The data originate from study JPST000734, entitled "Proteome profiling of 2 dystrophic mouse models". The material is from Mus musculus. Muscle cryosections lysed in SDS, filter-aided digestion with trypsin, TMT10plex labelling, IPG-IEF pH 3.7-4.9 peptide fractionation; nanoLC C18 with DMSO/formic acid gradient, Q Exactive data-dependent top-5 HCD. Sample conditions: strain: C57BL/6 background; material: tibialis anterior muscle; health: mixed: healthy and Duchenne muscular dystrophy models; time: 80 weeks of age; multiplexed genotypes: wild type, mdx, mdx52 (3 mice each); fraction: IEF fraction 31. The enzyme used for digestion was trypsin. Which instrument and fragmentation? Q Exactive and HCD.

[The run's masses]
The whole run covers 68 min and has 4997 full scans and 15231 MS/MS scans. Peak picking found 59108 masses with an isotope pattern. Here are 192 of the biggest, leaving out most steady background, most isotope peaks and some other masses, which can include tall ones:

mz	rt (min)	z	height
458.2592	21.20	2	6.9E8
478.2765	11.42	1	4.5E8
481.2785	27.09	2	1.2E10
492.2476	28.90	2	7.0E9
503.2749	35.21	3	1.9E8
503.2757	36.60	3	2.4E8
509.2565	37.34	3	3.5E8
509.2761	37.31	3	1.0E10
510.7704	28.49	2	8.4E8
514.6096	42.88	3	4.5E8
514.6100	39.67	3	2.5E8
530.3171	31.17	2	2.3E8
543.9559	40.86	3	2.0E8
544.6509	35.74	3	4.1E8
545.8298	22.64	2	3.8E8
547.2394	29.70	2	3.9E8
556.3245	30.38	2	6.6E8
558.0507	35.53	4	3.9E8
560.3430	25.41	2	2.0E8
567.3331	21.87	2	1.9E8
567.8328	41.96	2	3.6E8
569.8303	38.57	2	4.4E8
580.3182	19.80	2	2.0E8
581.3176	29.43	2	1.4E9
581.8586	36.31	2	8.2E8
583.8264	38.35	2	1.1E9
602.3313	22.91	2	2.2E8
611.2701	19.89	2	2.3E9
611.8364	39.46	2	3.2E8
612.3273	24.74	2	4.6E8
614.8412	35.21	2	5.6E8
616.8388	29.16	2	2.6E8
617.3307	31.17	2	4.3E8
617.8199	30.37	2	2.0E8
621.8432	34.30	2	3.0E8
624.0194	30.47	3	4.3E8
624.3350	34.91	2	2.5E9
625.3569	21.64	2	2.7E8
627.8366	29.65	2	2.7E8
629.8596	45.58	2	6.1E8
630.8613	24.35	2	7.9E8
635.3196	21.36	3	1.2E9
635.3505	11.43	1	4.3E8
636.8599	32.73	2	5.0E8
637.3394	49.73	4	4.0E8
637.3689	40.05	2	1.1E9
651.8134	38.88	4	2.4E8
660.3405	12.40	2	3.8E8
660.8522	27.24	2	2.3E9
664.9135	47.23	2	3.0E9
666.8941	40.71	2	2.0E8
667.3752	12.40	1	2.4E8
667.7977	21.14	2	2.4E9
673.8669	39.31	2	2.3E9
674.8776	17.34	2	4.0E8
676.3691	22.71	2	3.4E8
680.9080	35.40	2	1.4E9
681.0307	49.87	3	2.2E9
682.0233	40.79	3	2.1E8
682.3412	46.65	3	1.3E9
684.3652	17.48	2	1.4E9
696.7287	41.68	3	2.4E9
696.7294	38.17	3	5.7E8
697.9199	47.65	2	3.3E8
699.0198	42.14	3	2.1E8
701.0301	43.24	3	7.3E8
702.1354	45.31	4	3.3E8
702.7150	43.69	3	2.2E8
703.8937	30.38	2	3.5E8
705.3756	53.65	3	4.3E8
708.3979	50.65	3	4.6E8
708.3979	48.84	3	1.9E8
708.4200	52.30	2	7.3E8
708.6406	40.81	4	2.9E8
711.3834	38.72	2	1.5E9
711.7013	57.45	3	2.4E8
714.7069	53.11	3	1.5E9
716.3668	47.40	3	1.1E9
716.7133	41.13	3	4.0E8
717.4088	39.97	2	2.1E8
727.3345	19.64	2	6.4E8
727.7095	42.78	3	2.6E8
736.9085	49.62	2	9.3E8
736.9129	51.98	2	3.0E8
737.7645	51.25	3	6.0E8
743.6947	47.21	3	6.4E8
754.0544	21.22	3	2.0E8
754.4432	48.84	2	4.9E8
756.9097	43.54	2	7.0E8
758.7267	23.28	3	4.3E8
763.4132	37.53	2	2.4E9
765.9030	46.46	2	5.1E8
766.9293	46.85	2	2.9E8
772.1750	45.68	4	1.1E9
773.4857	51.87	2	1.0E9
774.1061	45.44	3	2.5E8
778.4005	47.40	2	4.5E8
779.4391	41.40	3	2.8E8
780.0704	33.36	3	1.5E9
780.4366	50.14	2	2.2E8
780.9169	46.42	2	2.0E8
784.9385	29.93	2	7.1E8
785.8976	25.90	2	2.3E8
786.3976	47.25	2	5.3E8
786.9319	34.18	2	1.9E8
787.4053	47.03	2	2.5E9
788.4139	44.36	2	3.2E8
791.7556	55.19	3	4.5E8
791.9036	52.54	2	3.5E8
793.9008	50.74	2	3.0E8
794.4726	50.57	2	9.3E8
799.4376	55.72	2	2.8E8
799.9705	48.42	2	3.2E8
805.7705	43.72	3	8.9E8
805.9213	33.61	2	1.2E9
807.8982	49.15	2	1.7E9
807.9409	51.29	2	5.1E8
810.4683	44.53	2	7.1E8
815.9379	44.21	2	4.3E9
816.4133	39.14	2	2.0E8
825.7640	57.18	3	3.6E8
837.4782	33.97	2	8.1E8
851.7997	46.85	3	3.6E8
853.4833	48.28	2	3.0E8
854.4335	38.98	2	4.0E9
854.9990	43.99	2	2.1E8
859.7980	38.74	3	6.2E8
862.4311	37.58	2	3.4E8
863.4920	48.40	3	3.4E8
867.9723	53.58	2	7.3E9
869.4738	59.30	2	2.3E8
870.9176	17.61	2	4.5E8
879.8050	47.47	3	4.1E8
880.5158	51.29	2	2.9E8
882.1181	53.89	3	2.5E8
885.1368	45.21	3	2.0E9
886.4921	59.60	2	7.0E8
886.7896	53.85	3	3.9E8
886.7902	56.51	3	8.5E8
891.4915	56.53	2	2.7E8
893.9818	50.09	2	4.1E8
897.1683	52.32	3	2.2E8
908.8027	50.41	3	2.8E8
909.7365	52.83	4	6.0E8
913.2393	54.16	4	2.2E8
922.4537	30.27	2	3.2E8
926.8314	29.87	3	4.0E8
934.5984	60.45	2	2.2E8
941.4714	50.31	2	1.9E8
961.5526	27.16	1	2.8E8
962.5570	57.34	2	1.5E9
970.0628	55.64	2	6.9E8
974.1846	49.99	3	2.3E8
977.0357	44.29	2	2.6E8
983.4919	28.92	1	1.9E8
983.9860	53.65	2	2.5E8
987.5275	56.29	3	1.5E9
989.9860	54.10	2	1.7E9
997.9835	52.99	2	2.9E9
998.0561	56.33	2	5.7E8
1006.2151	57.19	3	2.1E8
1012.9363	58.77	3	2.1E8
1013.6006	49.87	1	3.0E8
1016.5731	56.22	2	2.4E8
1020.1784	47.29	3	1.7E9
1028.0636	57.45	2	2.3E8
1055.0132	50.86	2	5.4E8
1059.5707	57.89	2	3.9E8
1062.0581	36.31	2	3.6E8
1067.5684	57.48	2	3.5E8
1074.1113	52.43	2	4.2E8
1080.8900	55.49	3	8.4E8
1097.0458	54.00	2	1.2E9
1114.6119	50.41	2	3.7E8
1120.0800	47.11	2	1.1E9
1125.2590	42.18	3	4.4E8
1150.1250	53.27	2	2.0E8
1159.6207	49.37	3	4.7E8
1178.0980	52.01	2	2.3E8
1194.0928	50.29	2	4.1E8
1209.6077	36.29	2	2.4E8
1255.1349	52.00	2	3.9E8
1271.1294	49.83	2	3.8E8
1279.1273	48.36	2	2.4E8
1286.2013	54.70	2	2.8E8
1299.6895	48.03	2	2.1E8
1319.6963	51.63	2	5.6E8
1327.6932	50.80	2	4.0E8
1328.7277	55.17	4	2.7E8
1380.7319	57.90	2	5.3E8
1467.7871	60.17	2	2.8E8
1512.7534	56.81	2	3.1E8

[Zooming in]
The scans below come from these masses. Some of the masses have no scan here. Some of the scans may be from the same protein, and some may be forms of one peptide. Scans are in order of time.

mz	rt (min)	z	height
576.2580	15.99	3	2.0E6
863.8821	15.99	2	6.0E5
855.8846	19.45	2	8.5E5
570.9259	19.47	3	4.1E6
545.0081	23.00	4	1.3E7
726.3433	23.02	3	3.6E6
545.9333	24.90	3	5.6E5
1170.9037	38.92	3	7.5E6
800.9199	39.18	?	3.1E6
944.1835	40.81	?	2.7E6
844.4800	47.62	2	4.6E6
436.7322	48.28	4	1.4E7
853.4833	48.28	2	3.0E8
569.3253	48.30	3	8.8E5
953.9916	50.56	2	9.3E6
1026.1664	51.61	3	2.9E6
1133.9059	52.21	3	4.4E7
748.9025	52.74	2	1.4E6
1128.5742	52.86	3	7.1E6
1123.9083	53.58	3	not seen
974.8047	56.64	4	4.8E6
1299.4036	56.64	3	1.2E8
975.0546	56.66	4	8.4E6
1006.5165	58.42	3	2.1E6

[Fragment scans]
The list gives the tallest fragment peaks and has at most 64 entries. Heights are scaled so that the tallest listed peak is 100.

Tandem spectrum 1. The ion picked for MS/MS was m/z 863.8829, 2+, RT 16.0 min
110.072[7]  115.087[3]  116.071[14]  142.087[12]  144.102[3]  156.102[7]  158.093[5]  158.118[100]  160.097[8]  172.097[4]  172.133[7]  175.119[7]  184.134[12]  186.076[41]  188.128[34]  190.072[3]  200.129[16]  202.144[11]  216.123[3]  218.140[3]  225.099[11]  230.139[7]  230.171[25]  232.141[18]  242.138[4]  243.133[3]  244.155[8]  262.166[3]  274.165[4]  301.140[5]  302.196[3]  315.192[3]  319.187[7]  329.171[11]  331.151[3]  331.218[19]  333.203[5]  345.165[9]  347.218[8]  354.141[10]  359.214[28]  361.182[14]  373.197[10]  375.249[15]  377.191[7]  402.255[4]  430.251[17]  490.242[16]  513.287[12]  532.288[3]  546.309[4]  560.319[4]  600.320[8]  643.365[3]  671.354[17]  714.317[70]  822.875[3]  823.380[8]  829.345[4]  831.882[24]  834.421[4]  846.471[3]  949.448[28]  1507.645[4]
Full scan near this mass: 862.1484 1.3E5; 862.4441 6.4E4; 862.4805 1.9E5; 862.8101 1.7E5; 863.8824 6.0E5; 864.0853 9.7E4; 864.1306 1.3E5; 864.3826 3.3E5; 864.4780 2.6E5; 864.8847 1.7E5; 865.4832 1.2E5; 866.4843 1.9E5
Matched peaks: 175.12 [y1 +R], 232.14 [y2 +G], 361.18 [y3 +E], 714.32 [y6 +SHE], 829.35 [y7 +N(deam)], 359.21 [b1 +(tmt)-E], 430.25 [b2 +A], 158.09 [y1-NH3], 513.29 [b3-CH4SO], 600.32 [b4-CH4SO], 671.35 [b5-CH4SO], 834.42 [b6-CH4SO], 949.45 [b7-CH4SO], 331.22 [a1], 402.26 [a2], 831.88 [precursor-CH4SO++], 354.14 [int. SHE], 110.07 [immonium H], 230.17 [tag ion]
Candidate sequences:
* (tmt)-EAM(ox)SAYN(deam)SHEEGR (0.90)

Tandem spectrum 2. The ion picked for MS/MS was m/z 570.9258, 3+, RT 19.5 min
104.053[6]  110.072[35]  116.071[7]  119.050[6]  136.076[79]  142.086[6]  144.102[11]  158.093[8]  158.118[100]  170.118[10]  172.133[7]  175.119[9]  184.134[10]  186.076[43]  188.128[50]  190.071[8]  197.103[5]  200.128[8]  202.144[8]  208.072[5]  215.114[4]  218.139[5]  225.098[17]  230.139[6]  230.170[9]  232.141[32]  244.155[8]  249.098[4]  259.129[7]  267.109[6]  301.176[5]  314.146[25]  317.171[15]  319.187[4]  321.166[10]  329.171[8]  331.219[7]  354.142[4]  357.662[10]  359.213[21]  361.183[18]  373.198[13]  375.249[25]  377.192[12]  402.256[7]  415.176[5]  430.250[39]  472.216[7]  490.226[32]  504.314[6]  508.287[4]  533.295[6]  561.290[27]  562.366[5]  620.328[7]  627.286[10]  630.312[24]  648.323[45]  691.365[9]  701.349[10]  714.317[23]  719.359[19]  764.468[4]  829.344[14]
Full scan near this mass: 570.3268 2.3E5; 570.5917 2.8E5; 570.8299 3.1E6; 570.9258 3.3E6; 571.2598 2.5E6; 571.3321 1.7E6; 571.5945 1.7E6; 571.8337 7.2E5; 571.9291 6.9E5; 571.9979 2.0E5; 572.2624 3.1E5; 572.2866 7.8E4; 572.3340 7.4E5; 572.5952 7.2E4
Against scan 1, the neutral mass is about 16.00 Da lighter. Recurring here: scan 1's b1, b2, y1, y2, y3, y6 and y7.
Matched peaks: 175.12 [y1 +R], 232.14 [y2 +G], 361.18 [y3 +E], 490.23 [y4 +E], 627.29 [y5 +H], 314.15 [y5++], 714.32 [y6 +S], 357.66 [y6++], 829.34 [y7 +N(deam)], 415.18 [y7++], 359.21 [b1 +(tmt)-E], 430.25 [b2 +A], 561.29 [b3 +M], 648.32 [b4 +S], 719.36 [b5 +A], 158.09 [y1-NH3], 215.11 [y2-NH3], 472.22 [y4-H2O], 630.31 [b4-H2O], 701.35 [b5-H2O], 331.22 [a1], 402.26 [a2], 533.30 [a3], 620.33 [a4], 691.37 [a5], 197.10 [int. SH-CO], 225.10 [int. SH], 249.10 [int. HE-H2O], 267.11 [int. HE], 354.14 [int. SHE], 104.05 [immonium M], 110.07 [immonium H], 136.08 [immonium Y], 230.17 [tag ion]
Candidate sequences:
* (tmt)-EAMSAYN(deam)SHEEGR (0.99)

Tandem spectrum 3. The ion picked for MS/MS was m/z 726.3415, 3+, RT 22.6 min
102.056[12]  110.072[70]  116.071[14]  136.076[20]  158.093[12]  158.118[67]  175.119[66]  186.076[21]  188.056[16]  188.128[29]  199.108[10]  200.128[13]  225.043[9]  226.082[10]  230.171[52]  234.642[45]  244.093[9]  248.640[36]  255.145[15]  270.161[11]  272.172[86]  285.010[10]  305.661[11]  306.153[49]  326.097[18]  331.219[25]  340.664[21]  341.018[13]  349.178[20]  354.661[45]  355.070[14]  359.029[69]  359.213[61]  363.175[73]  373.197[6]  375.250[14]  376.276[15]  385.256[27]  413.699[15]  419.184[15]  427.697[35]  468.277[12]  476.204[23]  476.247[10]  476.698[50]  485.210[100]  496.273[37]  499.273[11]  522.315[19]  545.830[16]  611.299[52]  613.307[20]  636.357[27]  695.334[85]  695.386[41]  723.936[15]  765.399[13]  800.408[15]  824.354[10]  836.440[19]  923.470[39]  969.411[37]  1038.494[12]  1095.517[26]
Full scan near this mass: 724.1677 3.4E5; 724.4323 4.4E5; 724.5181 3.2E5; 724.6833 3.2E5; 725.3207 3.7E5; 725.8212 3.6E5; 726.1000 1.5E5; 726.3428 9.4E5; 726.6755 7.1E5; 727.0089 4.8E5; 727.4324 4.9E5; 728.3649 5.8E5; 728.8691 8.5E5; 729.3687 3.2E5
Matched peaks: 175.12 [y1 +R], 272.17 [y2 +P], 385.26 [y3 +L], 522.32 [y4 +H], 636.36 [y5 +N], 765.40 [y6 +E], 836.44 [y7 +A], 923.47 [y8 +S], 1038.49 [y9 +D], 1095.52 [y10 +G], 359.21 [b1 +(tmt)-E], 496.27 [b2 +H], 248.64 [b2++], 611.30 [b3 +D], 306.15 [b3++], 363.18 [b4++ +N], 427.70 [b5++ +E], 969.41 [b6 +D], 485.21 [b6++], 158.09 [y1-NH3], 255.15 [y2-NH3], 354.66 [b4-NH3++], 419.18 [b5-NH3++], 476.20 [b6-H2O++], 476.70 [b6-NH3++], 331.22 [a1], 468.28 [a2], 226.08 [int. NE-H2O], 244.09 [int. NE], 102.06 [immonium E], 110.07 [immonium H], 230.17 [tag ion]
Candidate sequences:
* (tmt)-EHDNEDLGDSAENHLPR (0.99)

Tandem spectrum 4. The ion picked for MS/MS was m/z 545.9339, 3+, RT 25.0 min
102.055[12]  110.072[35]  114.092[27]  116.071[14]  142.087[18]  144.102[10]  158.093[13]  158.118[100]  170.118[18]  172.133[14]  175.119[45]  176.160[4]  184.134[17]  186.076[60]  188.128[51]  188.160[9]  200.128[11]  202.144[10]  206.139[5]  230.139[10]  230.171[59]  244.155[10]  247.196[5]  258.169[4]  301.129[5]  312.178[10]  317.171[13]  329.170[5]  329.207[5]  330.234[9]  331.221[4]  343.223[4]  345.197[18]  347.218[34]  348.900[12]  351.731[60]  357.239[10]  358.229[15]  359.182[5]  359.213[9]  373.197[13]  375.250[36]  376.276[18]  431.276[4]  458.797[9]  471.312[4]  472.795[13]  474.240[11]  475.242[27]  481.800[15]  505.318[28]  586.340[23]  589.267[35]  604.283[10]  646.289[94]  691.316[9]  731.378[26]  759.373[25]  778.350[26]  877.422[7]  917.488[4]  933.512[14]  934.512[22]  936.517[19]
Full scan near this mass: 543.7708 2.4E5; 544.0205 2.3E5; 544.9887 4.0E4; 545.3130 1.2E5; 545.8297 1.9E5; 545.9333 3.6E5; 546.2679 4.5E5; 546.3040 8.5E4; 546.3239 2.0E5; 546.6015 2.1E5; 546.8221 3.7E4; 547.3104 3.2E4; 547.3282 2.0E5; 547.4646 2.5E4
Matched peaks: 175.12 [y1 +R], 312.18 [y2 +H], 475.24 [y3 +Y], 604.28 [y4 +E], 691.32 [y5 +S], 778.35 [y6 +S], 877.42 [y7 +V], 345.20 [b1 +(tmt)-D], 474.24 [b2 +E], 589.27 [b3 +D], 646.29 [b4 +G], 759.37 [b5 +I], 158.09 [y1-NH3], 731.38 [a5], 102.06 [immonium E], 110.07 [immonium H], 230.17 [tag ion]
Candidate sequences:
* (tmt)-DEDGIVSSEYHR (0.99)

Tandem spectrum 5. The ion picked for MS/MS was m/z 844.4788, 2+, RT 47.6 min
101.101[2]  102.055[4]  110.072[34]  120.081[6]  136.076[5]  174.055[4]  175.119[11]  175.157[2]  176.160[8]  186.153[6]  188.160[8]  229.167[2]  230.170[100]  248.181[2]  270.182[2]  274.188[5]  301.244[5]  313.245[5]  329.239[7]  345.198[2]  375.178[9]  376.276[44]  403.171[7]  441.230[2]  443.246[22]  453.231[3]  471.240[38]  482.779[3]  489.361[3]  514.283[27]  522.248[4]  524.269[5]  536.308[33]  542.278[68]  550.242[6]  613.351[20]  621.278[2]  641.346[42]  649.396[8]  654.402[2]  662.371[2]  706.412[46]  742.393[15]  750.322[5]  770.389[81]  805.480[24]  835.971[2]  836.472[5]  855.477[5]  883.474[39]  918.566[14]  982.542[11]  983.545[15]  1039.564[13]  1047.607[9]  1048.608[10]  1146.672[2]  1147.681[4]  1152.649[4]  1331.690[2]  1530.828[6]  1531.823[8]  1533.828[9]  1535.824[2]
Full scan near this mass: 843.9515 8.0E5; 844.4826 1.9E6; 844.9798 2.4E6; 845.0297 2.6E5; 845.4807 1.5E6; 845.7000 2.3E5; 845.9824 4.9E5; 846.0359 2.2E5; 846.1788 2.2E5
Matched peaks: 376.28 [y1 +K(tmt)], 536.31 [y2 +C(cam)], 649.40 [y3 +L], 706.41 [y4 +G], 805.48 [y5 +V], 918.57 [y6 +I], 1047.61 [y7 +E], 1146.67 [y8 +V], 345.20 [b1 +(tmt)-D], 471.24 [b3 +GS(-h2o)], 542.28 [b4 +A], 641.35 [b5 +V], 770.39 [b6 +E], 883.47 [b7 +I], 982.54 [b8 +V], 1039.56 [b9 +G], 1152.65 [b10 +L], 453.23 [b3-H2O], 524.27 [b4-H2O], 443.25 [a3], 514.28 [a4], 613.35 [a5], 742.39 [a6], 855.48 [a7], 835.97 [precursor-NH3++], 270.18 [int. IVG], 102.06 [immonium E], 230.17 [tag ion], 1048.61 [y7 M+1]
Candidate sequences:
* (tmt)-DGS(-h2o)AVEIVGLC(cam)K(tmt) (0.70)
* (tmt)-D(-h2o)GSAVEIVGLC(cam)K(tmt) (0.15)

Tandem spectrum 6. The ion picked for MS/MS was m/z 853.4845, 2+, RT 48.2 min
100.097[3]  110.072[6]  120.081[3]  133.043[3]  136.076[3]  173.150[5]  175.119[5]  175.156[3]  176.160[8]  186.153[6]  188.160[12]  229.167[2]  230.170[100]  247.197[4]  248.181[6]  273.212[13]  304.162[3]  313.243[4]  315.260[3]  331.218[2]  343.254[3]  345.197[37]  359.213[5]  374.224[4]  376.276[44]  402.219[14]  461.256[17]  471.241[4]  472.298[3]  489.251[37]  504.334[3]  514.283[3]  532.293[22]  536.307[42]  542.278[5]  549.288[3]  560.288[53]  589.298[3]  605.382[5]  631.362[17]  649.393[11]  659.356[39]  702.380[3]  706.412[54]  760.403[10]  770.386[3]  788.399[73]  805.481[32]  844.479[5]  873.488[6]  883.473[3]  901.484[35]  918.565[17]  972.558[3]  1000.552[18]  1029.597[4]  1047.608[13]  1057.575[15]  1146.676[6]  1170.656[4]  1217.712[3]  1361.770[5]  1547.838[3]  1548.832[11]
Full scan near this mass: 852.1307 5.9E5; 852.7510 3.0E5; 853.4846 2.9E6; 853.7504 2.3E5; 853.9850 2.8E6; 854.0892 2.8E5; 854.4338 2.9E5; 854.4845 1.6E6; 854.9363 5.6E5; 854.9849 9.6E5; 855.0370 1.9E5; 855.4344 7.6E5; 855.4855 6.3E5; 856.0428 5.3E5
Matched peaks: 376.28 [y1 +K(tmt)], 536.31 [y2 +C(cam)], 649.39 [y3 +L], 706.41 [y4 +G], 805.48 [y5 +V], 918.57 [y6 +I], 1047.61 [y7 +E], 1146.68 [y8 +V], 1217.71 [y9 +A], 1361.77 [y11 +GS], 345.20 [b1 +(tmt)-D], 402.22 [b2 +G], 489.25 [b3 +S], 560.29 [b4 +A], 659.36 [b5 +V], 788.40 [b6 +E], 901.48 [b7 +I], 1000.55 [b8 +V], 1057.58 [b9 +G], 1170.66 [b10 +L], 1029.60 [y7-H2O], 471.24 [b3-H2O], 542.28 [b4-H2O], 770.39 [b6-H2O], 883.47 [b7-H2O], 374.22 [a2], 461.26 [a3], 532.29 [a4], 631.36 [a5], 760.40 [a6], 873.49 [a7], 972.56 [a8], 844.48 [precursor-H2O++], 133.04 [immonium C(cam)], 230.17 [tag ion]
Candidate sequences:
* (tmt)-DGSAVEIVGLC(cam)K(tmt) (0.99)

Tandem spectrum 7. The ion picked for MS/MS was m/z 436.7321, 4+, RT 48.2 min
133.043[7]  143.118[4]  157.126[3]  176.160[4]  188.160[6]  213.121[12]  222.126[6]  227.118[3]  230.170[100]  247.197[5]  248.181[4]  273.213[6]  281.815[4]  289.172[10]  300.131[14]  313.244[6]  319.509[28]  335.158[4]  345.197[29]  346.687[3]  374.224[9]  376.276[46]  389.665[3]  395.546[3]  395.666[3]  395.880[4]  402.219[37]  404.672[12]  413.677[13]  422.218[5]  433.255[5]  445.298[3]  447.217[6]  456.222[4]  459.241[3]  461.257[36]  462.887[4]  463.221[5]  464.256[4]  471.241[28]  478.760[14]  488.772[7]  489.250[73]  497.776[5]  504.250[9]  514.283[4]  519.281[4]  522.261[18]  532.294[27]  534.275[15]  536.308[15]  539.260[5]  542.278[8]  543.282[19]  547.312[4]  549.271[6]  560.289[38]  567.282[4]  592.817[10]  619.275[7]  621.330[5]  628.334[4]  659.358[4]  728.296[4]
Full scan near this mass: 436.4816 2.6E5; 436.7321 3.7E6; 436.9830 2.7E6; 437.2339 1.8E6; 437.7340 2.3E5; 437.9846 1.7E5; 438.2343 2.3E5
Matched peaks: -
Candidate sequences: no reliable match

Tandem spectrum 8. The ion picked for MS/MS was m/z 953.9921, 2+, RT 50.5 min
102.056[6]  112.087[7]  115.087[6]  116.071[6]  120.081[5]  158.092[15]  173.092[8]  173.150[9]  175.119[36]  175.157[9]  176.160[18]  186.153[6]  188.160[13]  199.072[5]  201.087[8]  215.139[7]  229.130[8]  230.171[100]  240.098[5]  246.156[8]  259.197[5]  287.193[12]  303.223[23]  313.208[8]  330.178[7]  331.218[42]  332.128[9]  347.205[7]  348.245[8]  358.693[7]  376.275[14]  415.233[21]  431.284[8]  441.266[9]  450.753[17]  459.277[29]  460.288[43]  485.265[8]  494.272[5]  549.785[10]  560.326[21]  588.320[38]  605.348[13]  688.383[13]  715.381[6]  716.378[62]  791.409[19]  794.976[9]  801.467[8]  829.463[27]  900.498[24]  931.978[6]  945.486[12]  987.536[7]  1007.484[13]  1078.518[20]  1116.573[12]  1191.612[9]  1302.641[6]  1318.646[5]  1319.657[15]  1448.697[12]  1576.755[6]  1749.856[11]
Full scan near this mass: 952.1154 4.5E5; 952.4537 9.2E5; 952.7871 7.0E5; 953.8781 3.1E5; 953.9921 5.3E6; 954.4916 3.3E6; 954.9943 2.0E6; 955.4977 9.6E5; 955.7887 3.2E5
Matched peaks: 175.12 [y1 +R], 246.16 [y2 +A], 347.21 [y3 +T], 460.29 [y4 +L], 791.41 [y7 +MAE], 1007.48 [y9 +SE], 1078.52 [y10 +A], 1191.61 [y11 +L], 1319.66 [y12 +Q], 1448.70 [y13 +E], 1576.76 [y14 +Q], 331.22 [b1 +(tmt)-T], 459.28 [b2 +Q], 588.32 [b3 +E], 716.38 [b4 +Q], 829.46 [b5 +L], 900.50 [b6 +A], 987.54 [b7 +S], 1116.57 [b8 +E], 1318.65 [b10 +MA], 158.09 [y1-NH3], 229.13 [y2-NH3], 330.18 [y3-NH3], 1302.64 [y12-NH3], 441.27 [b2-H2O], 303.22 [a1], 431.28 [a2], 560.33 [a3], 688.38 [a4], 801.47 [a5], 945.49 [precursor-NH3++], 173.09 [int. TA], 201.09 [int. AE], 215.14 [int. LT], 332.13 [int. EMA], 102.06 [immonium E], 112.09 [immonium R-NH3], 230.17 [tag ion]
Candidate sequences:
* (tmt)-TQEQLASEMAELTAR (0.99)

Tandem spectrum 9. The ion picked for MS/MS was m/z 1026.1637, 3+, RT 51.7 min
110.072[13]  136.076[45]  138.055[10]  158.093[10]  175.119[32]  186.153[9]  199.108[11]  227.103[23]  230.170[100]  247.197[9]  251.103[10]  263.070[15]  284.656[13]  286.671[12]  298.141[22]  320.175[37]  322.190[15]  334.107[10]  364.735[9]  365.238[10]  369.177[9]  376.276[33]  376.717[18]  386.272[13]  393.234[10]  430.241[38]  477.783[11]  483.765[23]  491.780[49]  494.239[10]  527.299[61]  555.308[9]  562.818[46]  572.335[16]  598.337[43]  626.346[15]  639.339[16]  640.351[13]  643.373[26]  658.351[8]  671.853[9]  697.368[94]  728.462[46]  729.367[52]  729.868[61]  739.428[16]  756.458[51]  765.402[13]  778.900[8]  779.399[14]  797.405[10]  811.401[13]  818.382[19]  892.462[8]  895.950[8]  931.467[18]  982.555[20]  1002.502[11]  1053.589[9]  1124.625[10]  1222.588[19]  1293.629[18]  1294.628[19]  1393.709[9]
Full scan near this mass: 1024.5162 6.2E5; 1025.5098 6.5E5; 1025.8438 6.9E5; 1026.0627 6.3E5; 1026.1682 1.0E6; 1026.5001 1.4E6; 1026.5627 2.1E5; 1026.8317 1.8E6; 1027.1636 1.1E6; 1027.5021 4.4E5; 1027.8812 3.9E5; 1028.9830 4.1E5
Matched peaks: 175.12 [y1 +R], 494.24 [y4 +M(ox)TA], 386.27 [b1 +(tmt)-R], 572.34 [b3 +GE], 286.67 [b3++], 643.37 [b4 +A], 322.19 [b4++], 756.46 [b5 +I], 982.56 [b7 +PE], 491.78 [b7++], 1053.59 [b8 +A], 527.30 [b8++], 1124.63 [b9 +A], 562.82 [b9++], 598.34 [b10++ +A], 671.85 [b11++ +M(ox)], 729.37 [b12++ +D], 895.95 [b15++ +YVA], 158.09 [y1-NH3], 430.24 [y4-CH4SO], 658.35 [y6-CH4SO], 818.38 [y7-CH4SO], 931.47 [y8-CH4SO], 1002.50 [y9-CH4SO], 1222.59 [y11-CH4SO], 1293.63 [y12-CH4SO], 555.31 [b3-NH3], 626.35 [b4-NH3], 739.43 [b5-NH3], 728.46 [a5], 199.11 [int. PE-CO], 227.10 [int. PE], 263.07 [int. M(ox)D], 298.14 [int. PEA], 334.11 [int. AM(ox)D], 369.18 [int. PEAA], 136.08 [immonium Y], 230.17 [tag ion], 729.87 [b12++ M+1], 1294.63 [y12-CH4SO M+1]
Candidate sequences:
* (tmt)-RGEAIPEAAAM(ox)DYVAGYALC(cam)LDM(ox)TAR (0.99)

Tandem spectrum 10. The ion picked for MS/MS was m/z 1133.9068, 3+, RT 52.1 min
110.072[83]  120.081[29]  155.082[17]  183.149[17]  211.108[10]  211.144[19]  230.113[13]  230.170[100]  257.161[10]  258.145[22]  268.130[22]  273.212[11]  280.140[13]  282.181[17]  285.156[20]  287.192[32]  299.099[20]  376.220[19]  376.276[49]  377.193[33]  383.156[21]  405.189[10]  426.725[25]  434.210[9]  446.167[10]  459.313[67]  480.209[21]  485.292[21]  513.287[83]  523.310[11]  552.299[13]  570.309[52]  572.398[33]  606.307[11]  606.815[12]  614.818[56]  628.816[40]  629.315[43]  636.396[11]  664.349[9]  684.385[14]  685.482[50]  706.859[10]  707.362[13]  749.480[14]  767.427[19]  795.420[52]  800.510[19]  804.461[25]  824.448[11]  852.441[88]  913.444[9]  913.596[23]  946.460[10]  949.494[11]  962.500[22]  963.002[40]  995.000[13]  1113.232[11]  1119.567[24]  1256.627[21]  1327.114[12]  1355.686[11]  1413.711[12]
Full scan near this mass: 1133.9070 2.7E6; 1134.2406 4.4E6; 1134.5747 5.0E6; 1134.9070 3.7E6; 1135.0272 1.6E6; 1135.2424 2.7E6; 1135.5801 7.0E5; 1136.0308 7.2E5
Matched peaks: 376.28 [y1 +K(tmt)], 523.31 [y2 +M(ox)], 636.40 [y3 +I], 749.48 [y4 +I], 287.19 [b1 +(tmt)-G], 513.29 [b3 +PE], 570.31 [b4 +G], 795.42 [b6 +PQ], 852.44 [b7 +G], 949.49 [b8 +P], 1119.57 [b10 +P(ox)G], 1256.63 [b11 +H], 628.82 [b11++], 1355.69 [b12 +V], 706.86 [b13++ +G], 946.46 [b18++], 459.31 [y2-CH4SO], 572.40 [y3-CH4SO], 685.48 [y4-CH4SO], 800.51 [y5-CH4SO], 913.60 [y6-CH4SO], 552.30 [b4-H2O], 485.29 [a3], 767.43 [a6], 824.45 [a7], 268.13 [int. GPP(ox)], 383.16 [int. P(ox)GPD], 405.19 [int. PP(ox)GH], 480.21 [int. PP(ox)GPD], 110.07 [immonium H], 230.17 [tag ion], 629.32 [b11++ M+1], 707.36 [b13++ M+1]
Candidate sequences:
* (tmt)-GPEGPQGPP(ox)GHVGPP(ox)GPDEC(cam)EILDIIM(ox)K(tmt) (0.65)

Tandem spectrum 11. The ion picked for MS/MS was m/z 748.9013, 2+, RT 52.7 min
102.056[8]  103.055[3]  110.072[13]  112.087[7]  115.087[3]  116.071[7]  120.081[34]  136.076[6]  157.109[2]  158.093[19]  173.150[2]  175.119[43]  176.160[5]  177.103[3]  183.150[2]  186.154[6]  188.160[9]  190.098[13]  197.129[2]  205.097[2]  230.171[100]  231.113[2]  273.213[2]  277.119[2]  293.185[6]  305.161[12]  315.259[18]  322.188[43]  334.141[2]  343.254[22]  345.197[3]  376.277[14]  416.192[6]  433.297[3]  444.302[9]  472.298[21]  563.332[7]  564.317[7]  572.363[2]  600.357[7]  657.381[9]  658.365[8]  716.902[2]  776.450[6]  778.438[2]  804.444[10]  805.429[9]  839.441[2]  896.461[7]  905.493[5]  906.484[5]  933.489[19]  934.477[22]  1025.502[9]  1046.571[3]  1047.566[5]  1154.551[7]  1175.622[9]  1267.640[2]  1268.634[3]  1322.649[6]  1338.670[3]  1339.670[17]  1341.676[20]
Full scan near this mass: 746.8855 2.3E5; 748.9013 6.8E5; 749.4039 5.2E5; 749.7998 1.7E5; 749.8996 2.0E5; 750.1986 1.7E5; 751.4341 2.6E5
Matched peaks: 175.12 [y1 +R], 322.19 [y2 +F], 563.33 [y4 +LQ], 839.44 [y6 +FE], 896.46 [y7 +G], 1025.50 [y8 +Q(deam)], 1154.55 [y9 +E], 343.25 [b1 +(tmt)-L], 472.30 [b2 +E], 658.37 [b4 +Q(deam)G], 805.43 [b5 +F], 934.48 [b6 +E], 1047.57 [b7 +L], 1175.62 [b8 +Q], 157.11 [y1-H2O], 158.09 [y1-NH3], 305.16 [y2-NH3], 315.26 [a1], 444.30 [a2], 906.48 [a6], 177.10 [int. GF-CO], 205.10 [int. GF], 277.12 [int. FE], 334.14 [int. Q(deam)GF], 102.06 [immonium E], 112.09 [immonium R-NH3], 120.08 [immonium F], 230.17 [tag ion]
Candidate sequences:
* (tmt)-LEQ(deam)GFELQFR (0.65)
* (tmt)-LEQGFELQ(deam)FR (0.35)

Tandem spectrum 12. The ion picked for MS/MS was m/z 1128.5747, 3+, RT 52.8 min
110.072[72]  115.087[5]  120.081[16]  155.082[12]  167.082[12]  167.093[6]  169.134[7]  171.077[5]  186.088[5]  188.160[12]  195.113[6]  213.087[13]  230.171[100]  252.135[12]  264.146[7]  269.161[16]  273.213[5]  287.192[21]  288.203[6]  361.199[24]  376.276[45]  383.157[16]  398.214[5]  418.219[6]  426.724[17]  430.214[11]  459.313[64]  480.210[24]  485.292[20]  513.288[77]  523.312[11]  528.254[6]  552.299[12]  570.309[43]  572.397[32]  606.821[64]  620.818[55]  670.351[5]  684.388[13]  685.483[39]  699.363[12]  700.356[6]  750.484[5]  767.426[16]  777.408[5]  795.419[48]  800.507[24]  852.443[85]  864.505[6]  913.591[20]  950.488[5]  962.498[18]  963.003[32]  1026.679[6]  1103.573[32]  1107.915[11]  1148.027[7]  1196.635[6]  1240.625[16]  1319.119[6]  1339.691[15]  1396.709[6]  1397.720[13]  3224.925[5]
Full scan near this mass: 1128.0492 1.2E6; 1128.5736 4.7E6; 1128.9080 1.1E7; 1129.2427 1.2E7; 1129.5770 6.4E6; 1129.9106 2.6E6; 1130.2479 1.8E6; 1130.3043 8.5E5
Matched peaks: 376.28 [y1 +K(tmt)], 523.31 [y2 +M(ox)], 864.51 [y5 +DII], 287.19 [b1 +(tmt)-G], 513.29 [b3 +PE], 570.31 [b4 +G], 795.42 [b6 +PQ], 852.44 [b7 +G], 1103.57 [b10 +PPG], 1240.63 [b11 +H], 620.82 [b11++], 1339.69 [b12 +V], 670.35 [b12++], 1396.71 [b13 +G], 459.31 [y2-CH4SO], 572.40 [y3-CH4SO], 685.48 [y4-CH4SO], 800.51 [y5-CH4SO], 913.59 [y6-CH4SO], 1026.68 [y7-CH4SO], 552.30 [b4-H2O], 777.41 [b6-H2O], 485.29 [a3], 767.43 [a6], 155.08 [int. GP], 171.08 [int. P(ox)G], 186.09 [int. QG], 195.11 [int. PP], 213.09 [int. PD], 252.14 [int. GPP], 383.16 [int. P(ox)GPD], 480.21 [int. PP(ox)GPD], 110.07 [immonium H], 230.17 [tag ion]
Candidate sequences:
* (tmt)-GPEGPQGPPGHVGPP(ox)GPDEC(cam)EILDIIM(ox)K(tmt) (0.35)

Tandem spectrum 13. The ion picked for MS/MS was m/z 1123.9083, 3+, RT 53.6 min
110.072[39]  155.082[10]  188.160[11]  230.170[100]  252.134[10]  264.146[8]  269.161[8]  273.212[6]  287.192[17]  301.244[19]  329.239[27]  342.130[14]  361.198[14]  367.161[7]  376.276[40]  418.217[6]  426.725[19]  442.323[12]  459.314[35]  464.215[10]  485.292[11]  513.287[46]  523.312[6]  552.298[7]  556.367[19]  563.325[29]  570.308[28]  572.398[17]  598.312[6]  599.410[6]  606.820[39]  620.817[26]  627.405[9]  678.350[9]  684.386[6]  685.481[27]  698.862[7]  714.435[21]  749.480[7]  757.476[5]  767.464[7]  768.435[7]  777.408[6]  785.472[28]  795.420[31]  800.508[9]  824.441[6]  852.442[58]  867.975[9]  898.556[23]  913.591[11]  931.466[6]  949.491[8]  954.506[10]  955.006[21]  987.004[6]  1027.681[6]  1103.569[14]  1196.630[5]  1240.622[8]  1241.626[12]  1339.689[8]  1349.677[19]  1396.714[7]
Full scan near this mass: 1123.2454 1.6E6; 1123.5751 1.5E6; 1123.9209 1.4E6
Matched peaks: 376.28 [y1 +K(tmt)], 523.31 [y2 +M(ox)], 749.48 [y4 +II], 287.19 [b1 +(tmt)-G], 513.29 [b3 +PE], 570.31 [b4 +G], 795.42 [b6 +PQ], 852.44 [b7 +G], 949.49 [b8 +P], 1103.57 [b10 +PG], 1240.62 [b11 +H], 620.82 [b11++], 1339.69 [b12 +V], 1396.71 [b13 +G], 698.86 [b13++], 459.31 [y2-CH4SO], 572.40 [y3-CH4SO], 685.48 [y4-CH4SO], 800.51 [y5-CH4SO], 913.59 [y6-CH4SO], 552.30 [b4-H2O], 777.41 [b6-H2O], 485.29 [a3], 824.44 [a7], 252.13 [int. GPP], 342.13 [int. PDE], 367.16 [int. PGPD], 464.22 [int. PPGPD], 110.07 [immonium H], 230.17 [tag ion], 1241.63 [b11 M+1]
Candidate sequences:
* (tmt)-GPEGPQGPPGHVGPPGPDEC(cam)EILDIIM(ox)K(tmt) picked at isotope +2 (0.99)

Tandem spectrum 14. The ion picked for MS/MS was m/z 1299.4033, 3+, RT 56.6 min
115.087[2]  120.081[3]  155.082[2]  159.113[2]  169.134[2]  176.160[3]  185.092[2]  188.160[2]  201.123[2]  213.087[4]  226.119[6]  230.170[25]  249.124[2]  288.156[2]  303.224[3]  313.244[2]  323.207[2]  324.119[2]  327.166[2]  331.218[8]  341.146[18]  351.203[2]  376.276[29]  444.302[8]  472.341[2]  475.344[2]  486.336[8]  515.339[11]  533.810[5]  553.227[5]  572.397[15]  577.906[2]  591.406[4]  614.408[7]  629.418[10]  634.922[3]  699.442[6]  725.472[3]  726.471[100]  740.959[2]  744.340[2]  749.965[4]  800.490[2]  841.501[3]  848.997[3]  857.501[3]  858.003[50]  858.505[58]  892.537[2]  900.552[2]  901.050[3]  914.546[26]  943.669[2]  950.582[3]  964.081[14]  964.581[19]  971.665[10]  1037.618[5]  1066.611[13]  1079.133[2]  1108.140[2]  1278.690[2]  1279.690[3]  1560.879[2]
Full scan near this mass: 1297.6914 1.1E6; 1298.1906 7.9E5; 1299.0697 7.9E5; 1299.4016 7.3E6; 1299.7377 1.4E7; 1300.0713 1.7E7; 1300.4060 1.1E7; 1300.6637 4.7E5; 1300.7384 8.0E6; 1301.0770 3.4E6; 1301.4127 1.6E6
Matched peaks: 376.28 [y1 +K(tmt)], 475.34 [y2 +V], 572.40 [y3 +P], 629.42 [y4 +G], 726.47 [y5 +P], 841.50 [y6 +D], 1066.61 [y8 +PQ], 533.81 [y8++], 1278.69 [y10 +PD], 331.22 [b1 +(tmt)-T], 444.30 [b2 +L], 515.34 [b3 +A], 614.41 [b4 +V], 971.67 [b5 +K(tmt)], 486.34 [b5++], 591.41 [b7++ +PL], 634.92 [b8++ +S], 699.44 [b9++ +E], 749.97 [b10++ +T], 800.49 [b11++ +T], 858.00 [b12++ +D], 914.55 [b13++ +L], 964.08 [b14++ +V], 1037.62 [b15++ +F], 740.96 [b10-H2O++], 849.00 [b12-H2O++], 1079.13 [b16-H2O++], 1108.14 [b17-NH3++], 303.22 [a1], 943.67 [a5], 155.08 [int. PG], 185.09 [int. PD-CO], 201.12 [int. LS], 213.09 [int. PD], 226.12 [int. PQ], 249.12 [int. FT], 288.16 [int. SVT], 341.15 [int. DPQ], 351.20 [int. PGPV], 553.23 [int. PDPQD], 120.08 [immonium F], 230.17 [tag ion], 858.51 [b12++ M+1], 964.58 [b14++ M+1], 1279.69 [y10 M+1]
Candidate sequences:
* (tmt)-TLAVK(tmt)PLSETTDLVFTGVSVTPDPQDPGPVK(tmt) (0.99)

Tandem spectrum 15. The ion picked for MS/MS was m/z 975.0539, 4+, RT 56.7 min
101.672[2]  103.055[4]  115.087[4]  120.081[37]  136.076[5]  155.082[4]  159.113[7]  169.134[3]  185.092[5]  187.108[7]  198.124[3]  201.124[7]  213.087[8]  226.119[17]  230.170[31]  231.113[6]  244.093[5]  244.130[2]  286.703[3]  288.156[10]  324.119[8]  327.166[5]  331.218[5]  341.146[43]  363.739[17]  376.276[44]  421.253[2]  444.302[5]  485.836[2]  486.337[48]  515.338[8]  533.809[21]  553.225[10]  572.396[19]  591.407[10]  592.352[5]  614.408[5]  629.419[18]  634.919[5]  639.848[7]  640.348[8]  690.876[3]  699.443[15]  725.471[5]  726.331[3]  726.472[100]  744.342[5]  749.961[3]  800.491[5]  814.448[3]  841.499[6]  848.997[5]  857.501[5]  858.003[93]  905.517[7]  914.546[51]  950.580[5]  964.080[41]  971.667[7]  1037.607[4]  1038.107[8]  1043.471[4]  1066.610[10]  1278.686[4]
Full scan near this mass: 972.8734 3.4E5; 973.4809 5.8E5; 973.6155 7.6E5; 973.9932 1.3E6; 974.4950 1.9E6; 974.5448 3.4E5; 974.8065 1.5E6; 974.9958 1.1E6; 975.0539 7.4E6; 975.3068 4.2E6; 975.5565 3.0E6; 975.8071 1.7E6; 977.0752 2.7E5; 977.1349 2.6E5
Matched peaks: 376.28 [y1 +K(tmt)], 572.40 [y3 +PV], 286.70 [y3++], 629.42 [y4 +G], 726.47 [y5 +P], 363.74 [y5++], 841.50 [y6 +D], 421.25 [y6++], 1066.61 [y8 +PQ], 533.81 [y8++], 1278.69 [y10 +PD], 639.85 [y10++], 331.22 [b1 +(tmt)-T], 444.30 [b2 +L], 515.34 [b3 +A], 614.41 [b4 +V], 971.67 [b5 +K(tmt)], 486.34 [b5++], 591.41 [b7++ +PL], 634.92 [b8++ +S], 699.44 [b9++ +E], 749.96 [b10++ +T], 800.49 [b11++ +T], 858.00 [b12++ +D], 914.55 [b13++ +L], 964.08 [b14++ +V], 1037.61 [b15++ +F], 849.00 [b12-H2O++], 155.08 [int. PG], 159.11 [int. VS-CO], 185.09 [int. PD-CO], 187.11 [int. VS], 198.12 [int. PQ-CO], 201.12 [int. LS], 213.09 [int. PD], 226.12 [int. PQ], 244.09 [int. QD], 244.13 [int. GVS], 288.16 [int. SVT], 341.15 [int. DPQ], 553.23 [int. PDPQD], 120.08 [immonium F], 230.17 [tag ion], 640.35 [y10++ M+1], 1038.11 [b15++ M+1]
Candidate sequences:
* (tmt)-TLAVK(tmt)PLSETTDLVFTGVSVTPDPQDPGPVK(tmt) picked at isotope +1 (0.99)

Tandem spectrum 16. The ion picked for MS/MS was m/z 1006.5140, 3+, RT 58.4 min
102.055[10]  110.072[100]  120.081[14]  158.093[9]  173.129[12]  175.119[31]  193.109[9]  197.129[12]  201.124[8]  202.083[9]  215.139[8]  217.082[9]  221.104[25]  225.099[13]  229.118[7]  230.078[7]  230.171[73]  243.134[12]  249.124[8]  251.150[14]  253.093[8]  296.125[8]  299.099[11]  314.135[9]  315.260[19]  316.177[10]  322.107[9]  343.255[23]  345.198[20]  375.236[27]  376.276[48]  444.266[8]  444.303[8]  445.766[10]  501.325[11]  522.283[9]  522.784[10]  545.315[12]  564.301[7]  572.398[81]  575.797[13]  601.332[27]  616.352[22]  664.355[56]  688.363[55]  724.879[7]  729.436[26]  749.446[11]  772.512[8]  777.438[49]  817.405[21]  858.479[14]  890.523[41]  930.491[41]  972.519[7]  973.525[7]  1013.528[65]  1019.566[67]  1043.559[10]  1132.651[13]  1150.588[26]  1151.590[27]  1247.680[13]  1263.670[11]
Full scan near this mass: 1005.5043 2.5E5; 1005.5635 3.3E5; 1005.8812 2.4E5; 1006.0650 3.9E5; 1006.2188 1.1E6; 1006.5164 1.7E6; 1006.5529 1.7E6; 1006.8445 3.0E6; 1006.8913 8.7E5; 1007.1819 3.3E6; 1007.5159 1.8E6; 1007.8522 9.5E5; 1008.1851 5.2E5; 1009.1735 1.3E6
Matched peaks: 175.12 [y1 +R], 375.24 [y3 +SL], 601.33 [y5 +PE], 688.36 [y6 +S], 817.41 [y7 +E], 930.49 [y8 +L], 343.26 [b1 +(tmt)-I], 444.30 [b2 +T], 501.33 [b3 +G], 664.36 [b4 +M(diox)], 777.44 [b5 +L], 890.52 [b6 +L], 1019.57 [b7 +E], 1132.65 [b8 +I], 1247.68 [b9 +D], 158.09 [y1-NH3], 1013.53 [y9-CH4SO], 1150.59 [y10-CH4SO], 1263.67 [y11-CH4SO], 315.26 [a1], 749.45 [a5], 173.13 [int. SL-CO], 201.12 [int. SL], 202.08 [int. NS], 215.14 [int. LE-CO], 217.08 [int. SE], 229.12 [int. ID], 230.08 [int. DN], 243.13 [int. LE], 251.15 [int. LH], 296.13 [int. ESP-H2O], 314.14 [int. ESP], 322.11 [int. TGM(diox)], 102.06 [immonium E], 110.07 [immonium H], 230.17 [tag ion], 1151.59 [y10-CH4SO M+1]
Candidate sequences:
* (tmt)-ITGM(diox)LLEIDNSELLHM(ox)LESPESLR (0.90)

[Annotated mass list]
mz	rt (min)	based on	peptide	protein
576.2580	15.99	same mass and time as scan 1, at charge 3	(tmt)-EAM(ox)SAYN(deam)SHEEGR	Agl
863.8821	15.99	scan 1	(tmt)-EAM(ox)SAYN(deam)SHEEGR	Agl
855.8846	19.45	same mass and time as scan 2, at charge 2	(tmt)-EAMSAYN(deam)SHEEGR	Agl
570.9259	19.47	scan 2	(tmt)-EAMSAYN(deam)SHEEGR	Agl
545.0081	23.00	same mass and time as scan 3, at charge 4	(tmt)-EHDNEDLGDSAENHLPR	Hrc
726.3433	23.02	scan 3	(tmt)-EHDNEDLGDSAENHLPR	Hrc
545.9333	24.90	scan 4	(tmt)-DEDGIVSSEYHR	Hrc
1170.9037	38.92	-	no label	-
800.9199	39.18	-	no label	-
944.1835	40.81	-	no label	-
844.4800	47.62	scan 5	(tmt)-DGS(-h2o)AVEIVGLC(cam)K(tmt) (site uncertain)	Agl
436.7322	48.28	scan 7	no label	-
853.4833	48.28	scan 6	(tmt)-DGSAVEIVGLC(cam)K(tmt)	Agl
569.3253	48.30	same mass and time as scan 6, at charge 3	(tmt)-DGSAVEIVGLC(cam)K(tmt)	Agl
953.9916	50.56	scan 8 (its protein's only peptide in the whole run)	(tmt)-TQEQLASEMAELTAR	Msn (rests on one peptide)
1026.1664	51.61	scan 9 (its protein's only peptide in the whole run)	(tmt)-RGEAIPEAAAM(ox)DYVAGYALC(cam)LDM(ox)TAR	Fahd1 (rests on one peptide)
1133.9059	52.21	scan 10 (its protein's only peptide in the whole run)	(tmt)-GPEGPQGPP(ox)GHVGPP(ox)GPDEC(cam)EILDIIM(ox)K(tmt) (uncertain)	Col6a1, if the peptide is right (rests on one peptide)
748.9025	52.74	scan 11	(tmt)-LEQ(deam)GFELQFR (site uncertain)	Agl
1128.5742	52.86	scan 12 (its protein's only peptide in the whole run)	(tmt)-GPEGPQGPPGHVGPP(ox)GPDEC(cam)EILDIIM(ox)K(tmt) (only a guess)	Col6a1, if the peptide is right (rests on one peptide)
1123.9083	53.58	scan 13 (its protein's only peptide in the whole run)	(tmt)-GPEGPQGPPGHVGPPGPDEC(cam)EILDIIM(ox)K(tmt) picked at isotope +2	Col6a1 (rests on one peptide)
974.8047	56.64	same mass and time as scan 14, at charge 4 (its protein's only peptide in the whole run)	(tmt)-TLAVK(tmt)PLSETTDLVFTGVSVTPDPQDPGPVK(tmt)	Mylk2 (rests on one peptide)
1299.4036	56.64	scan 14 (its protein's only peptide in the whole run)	(tmt)-TLAVK(tmt)PLSETTDLVFTGVSVTPDPQDPGPVK(tmt)	Mylk2 (rests on one peptide)
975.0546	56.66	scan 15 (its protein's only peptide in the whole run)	(tmt)-TLAVK(tmt)PLSETTDLVFTGVSVTPDPQDPGPVK(tmt) picked at isotope +1	Mylk2 (rests on one peptide)
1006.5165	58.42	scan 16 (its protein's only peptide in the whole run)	(tmt)-ITGM(diox)LLEIDNSELLHM(ox)LESPESLR	Pabpc4 (rests on one peptide)

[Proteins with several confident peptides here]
- Scans 1, 2, 5, 6 and 11: 3 peptides of Glycogen debranching enzyme (Agl, F8VPN4). These scans cover residues 25-34, 579-591 and 1280-1291 of its 1532 residues.
- Scans 3 and 4: 2 peptides of Histidine rich calcium binding protein (Hrc, G5E8J6). These scans cover residues 120-136 and 144-155 of its 738 residues.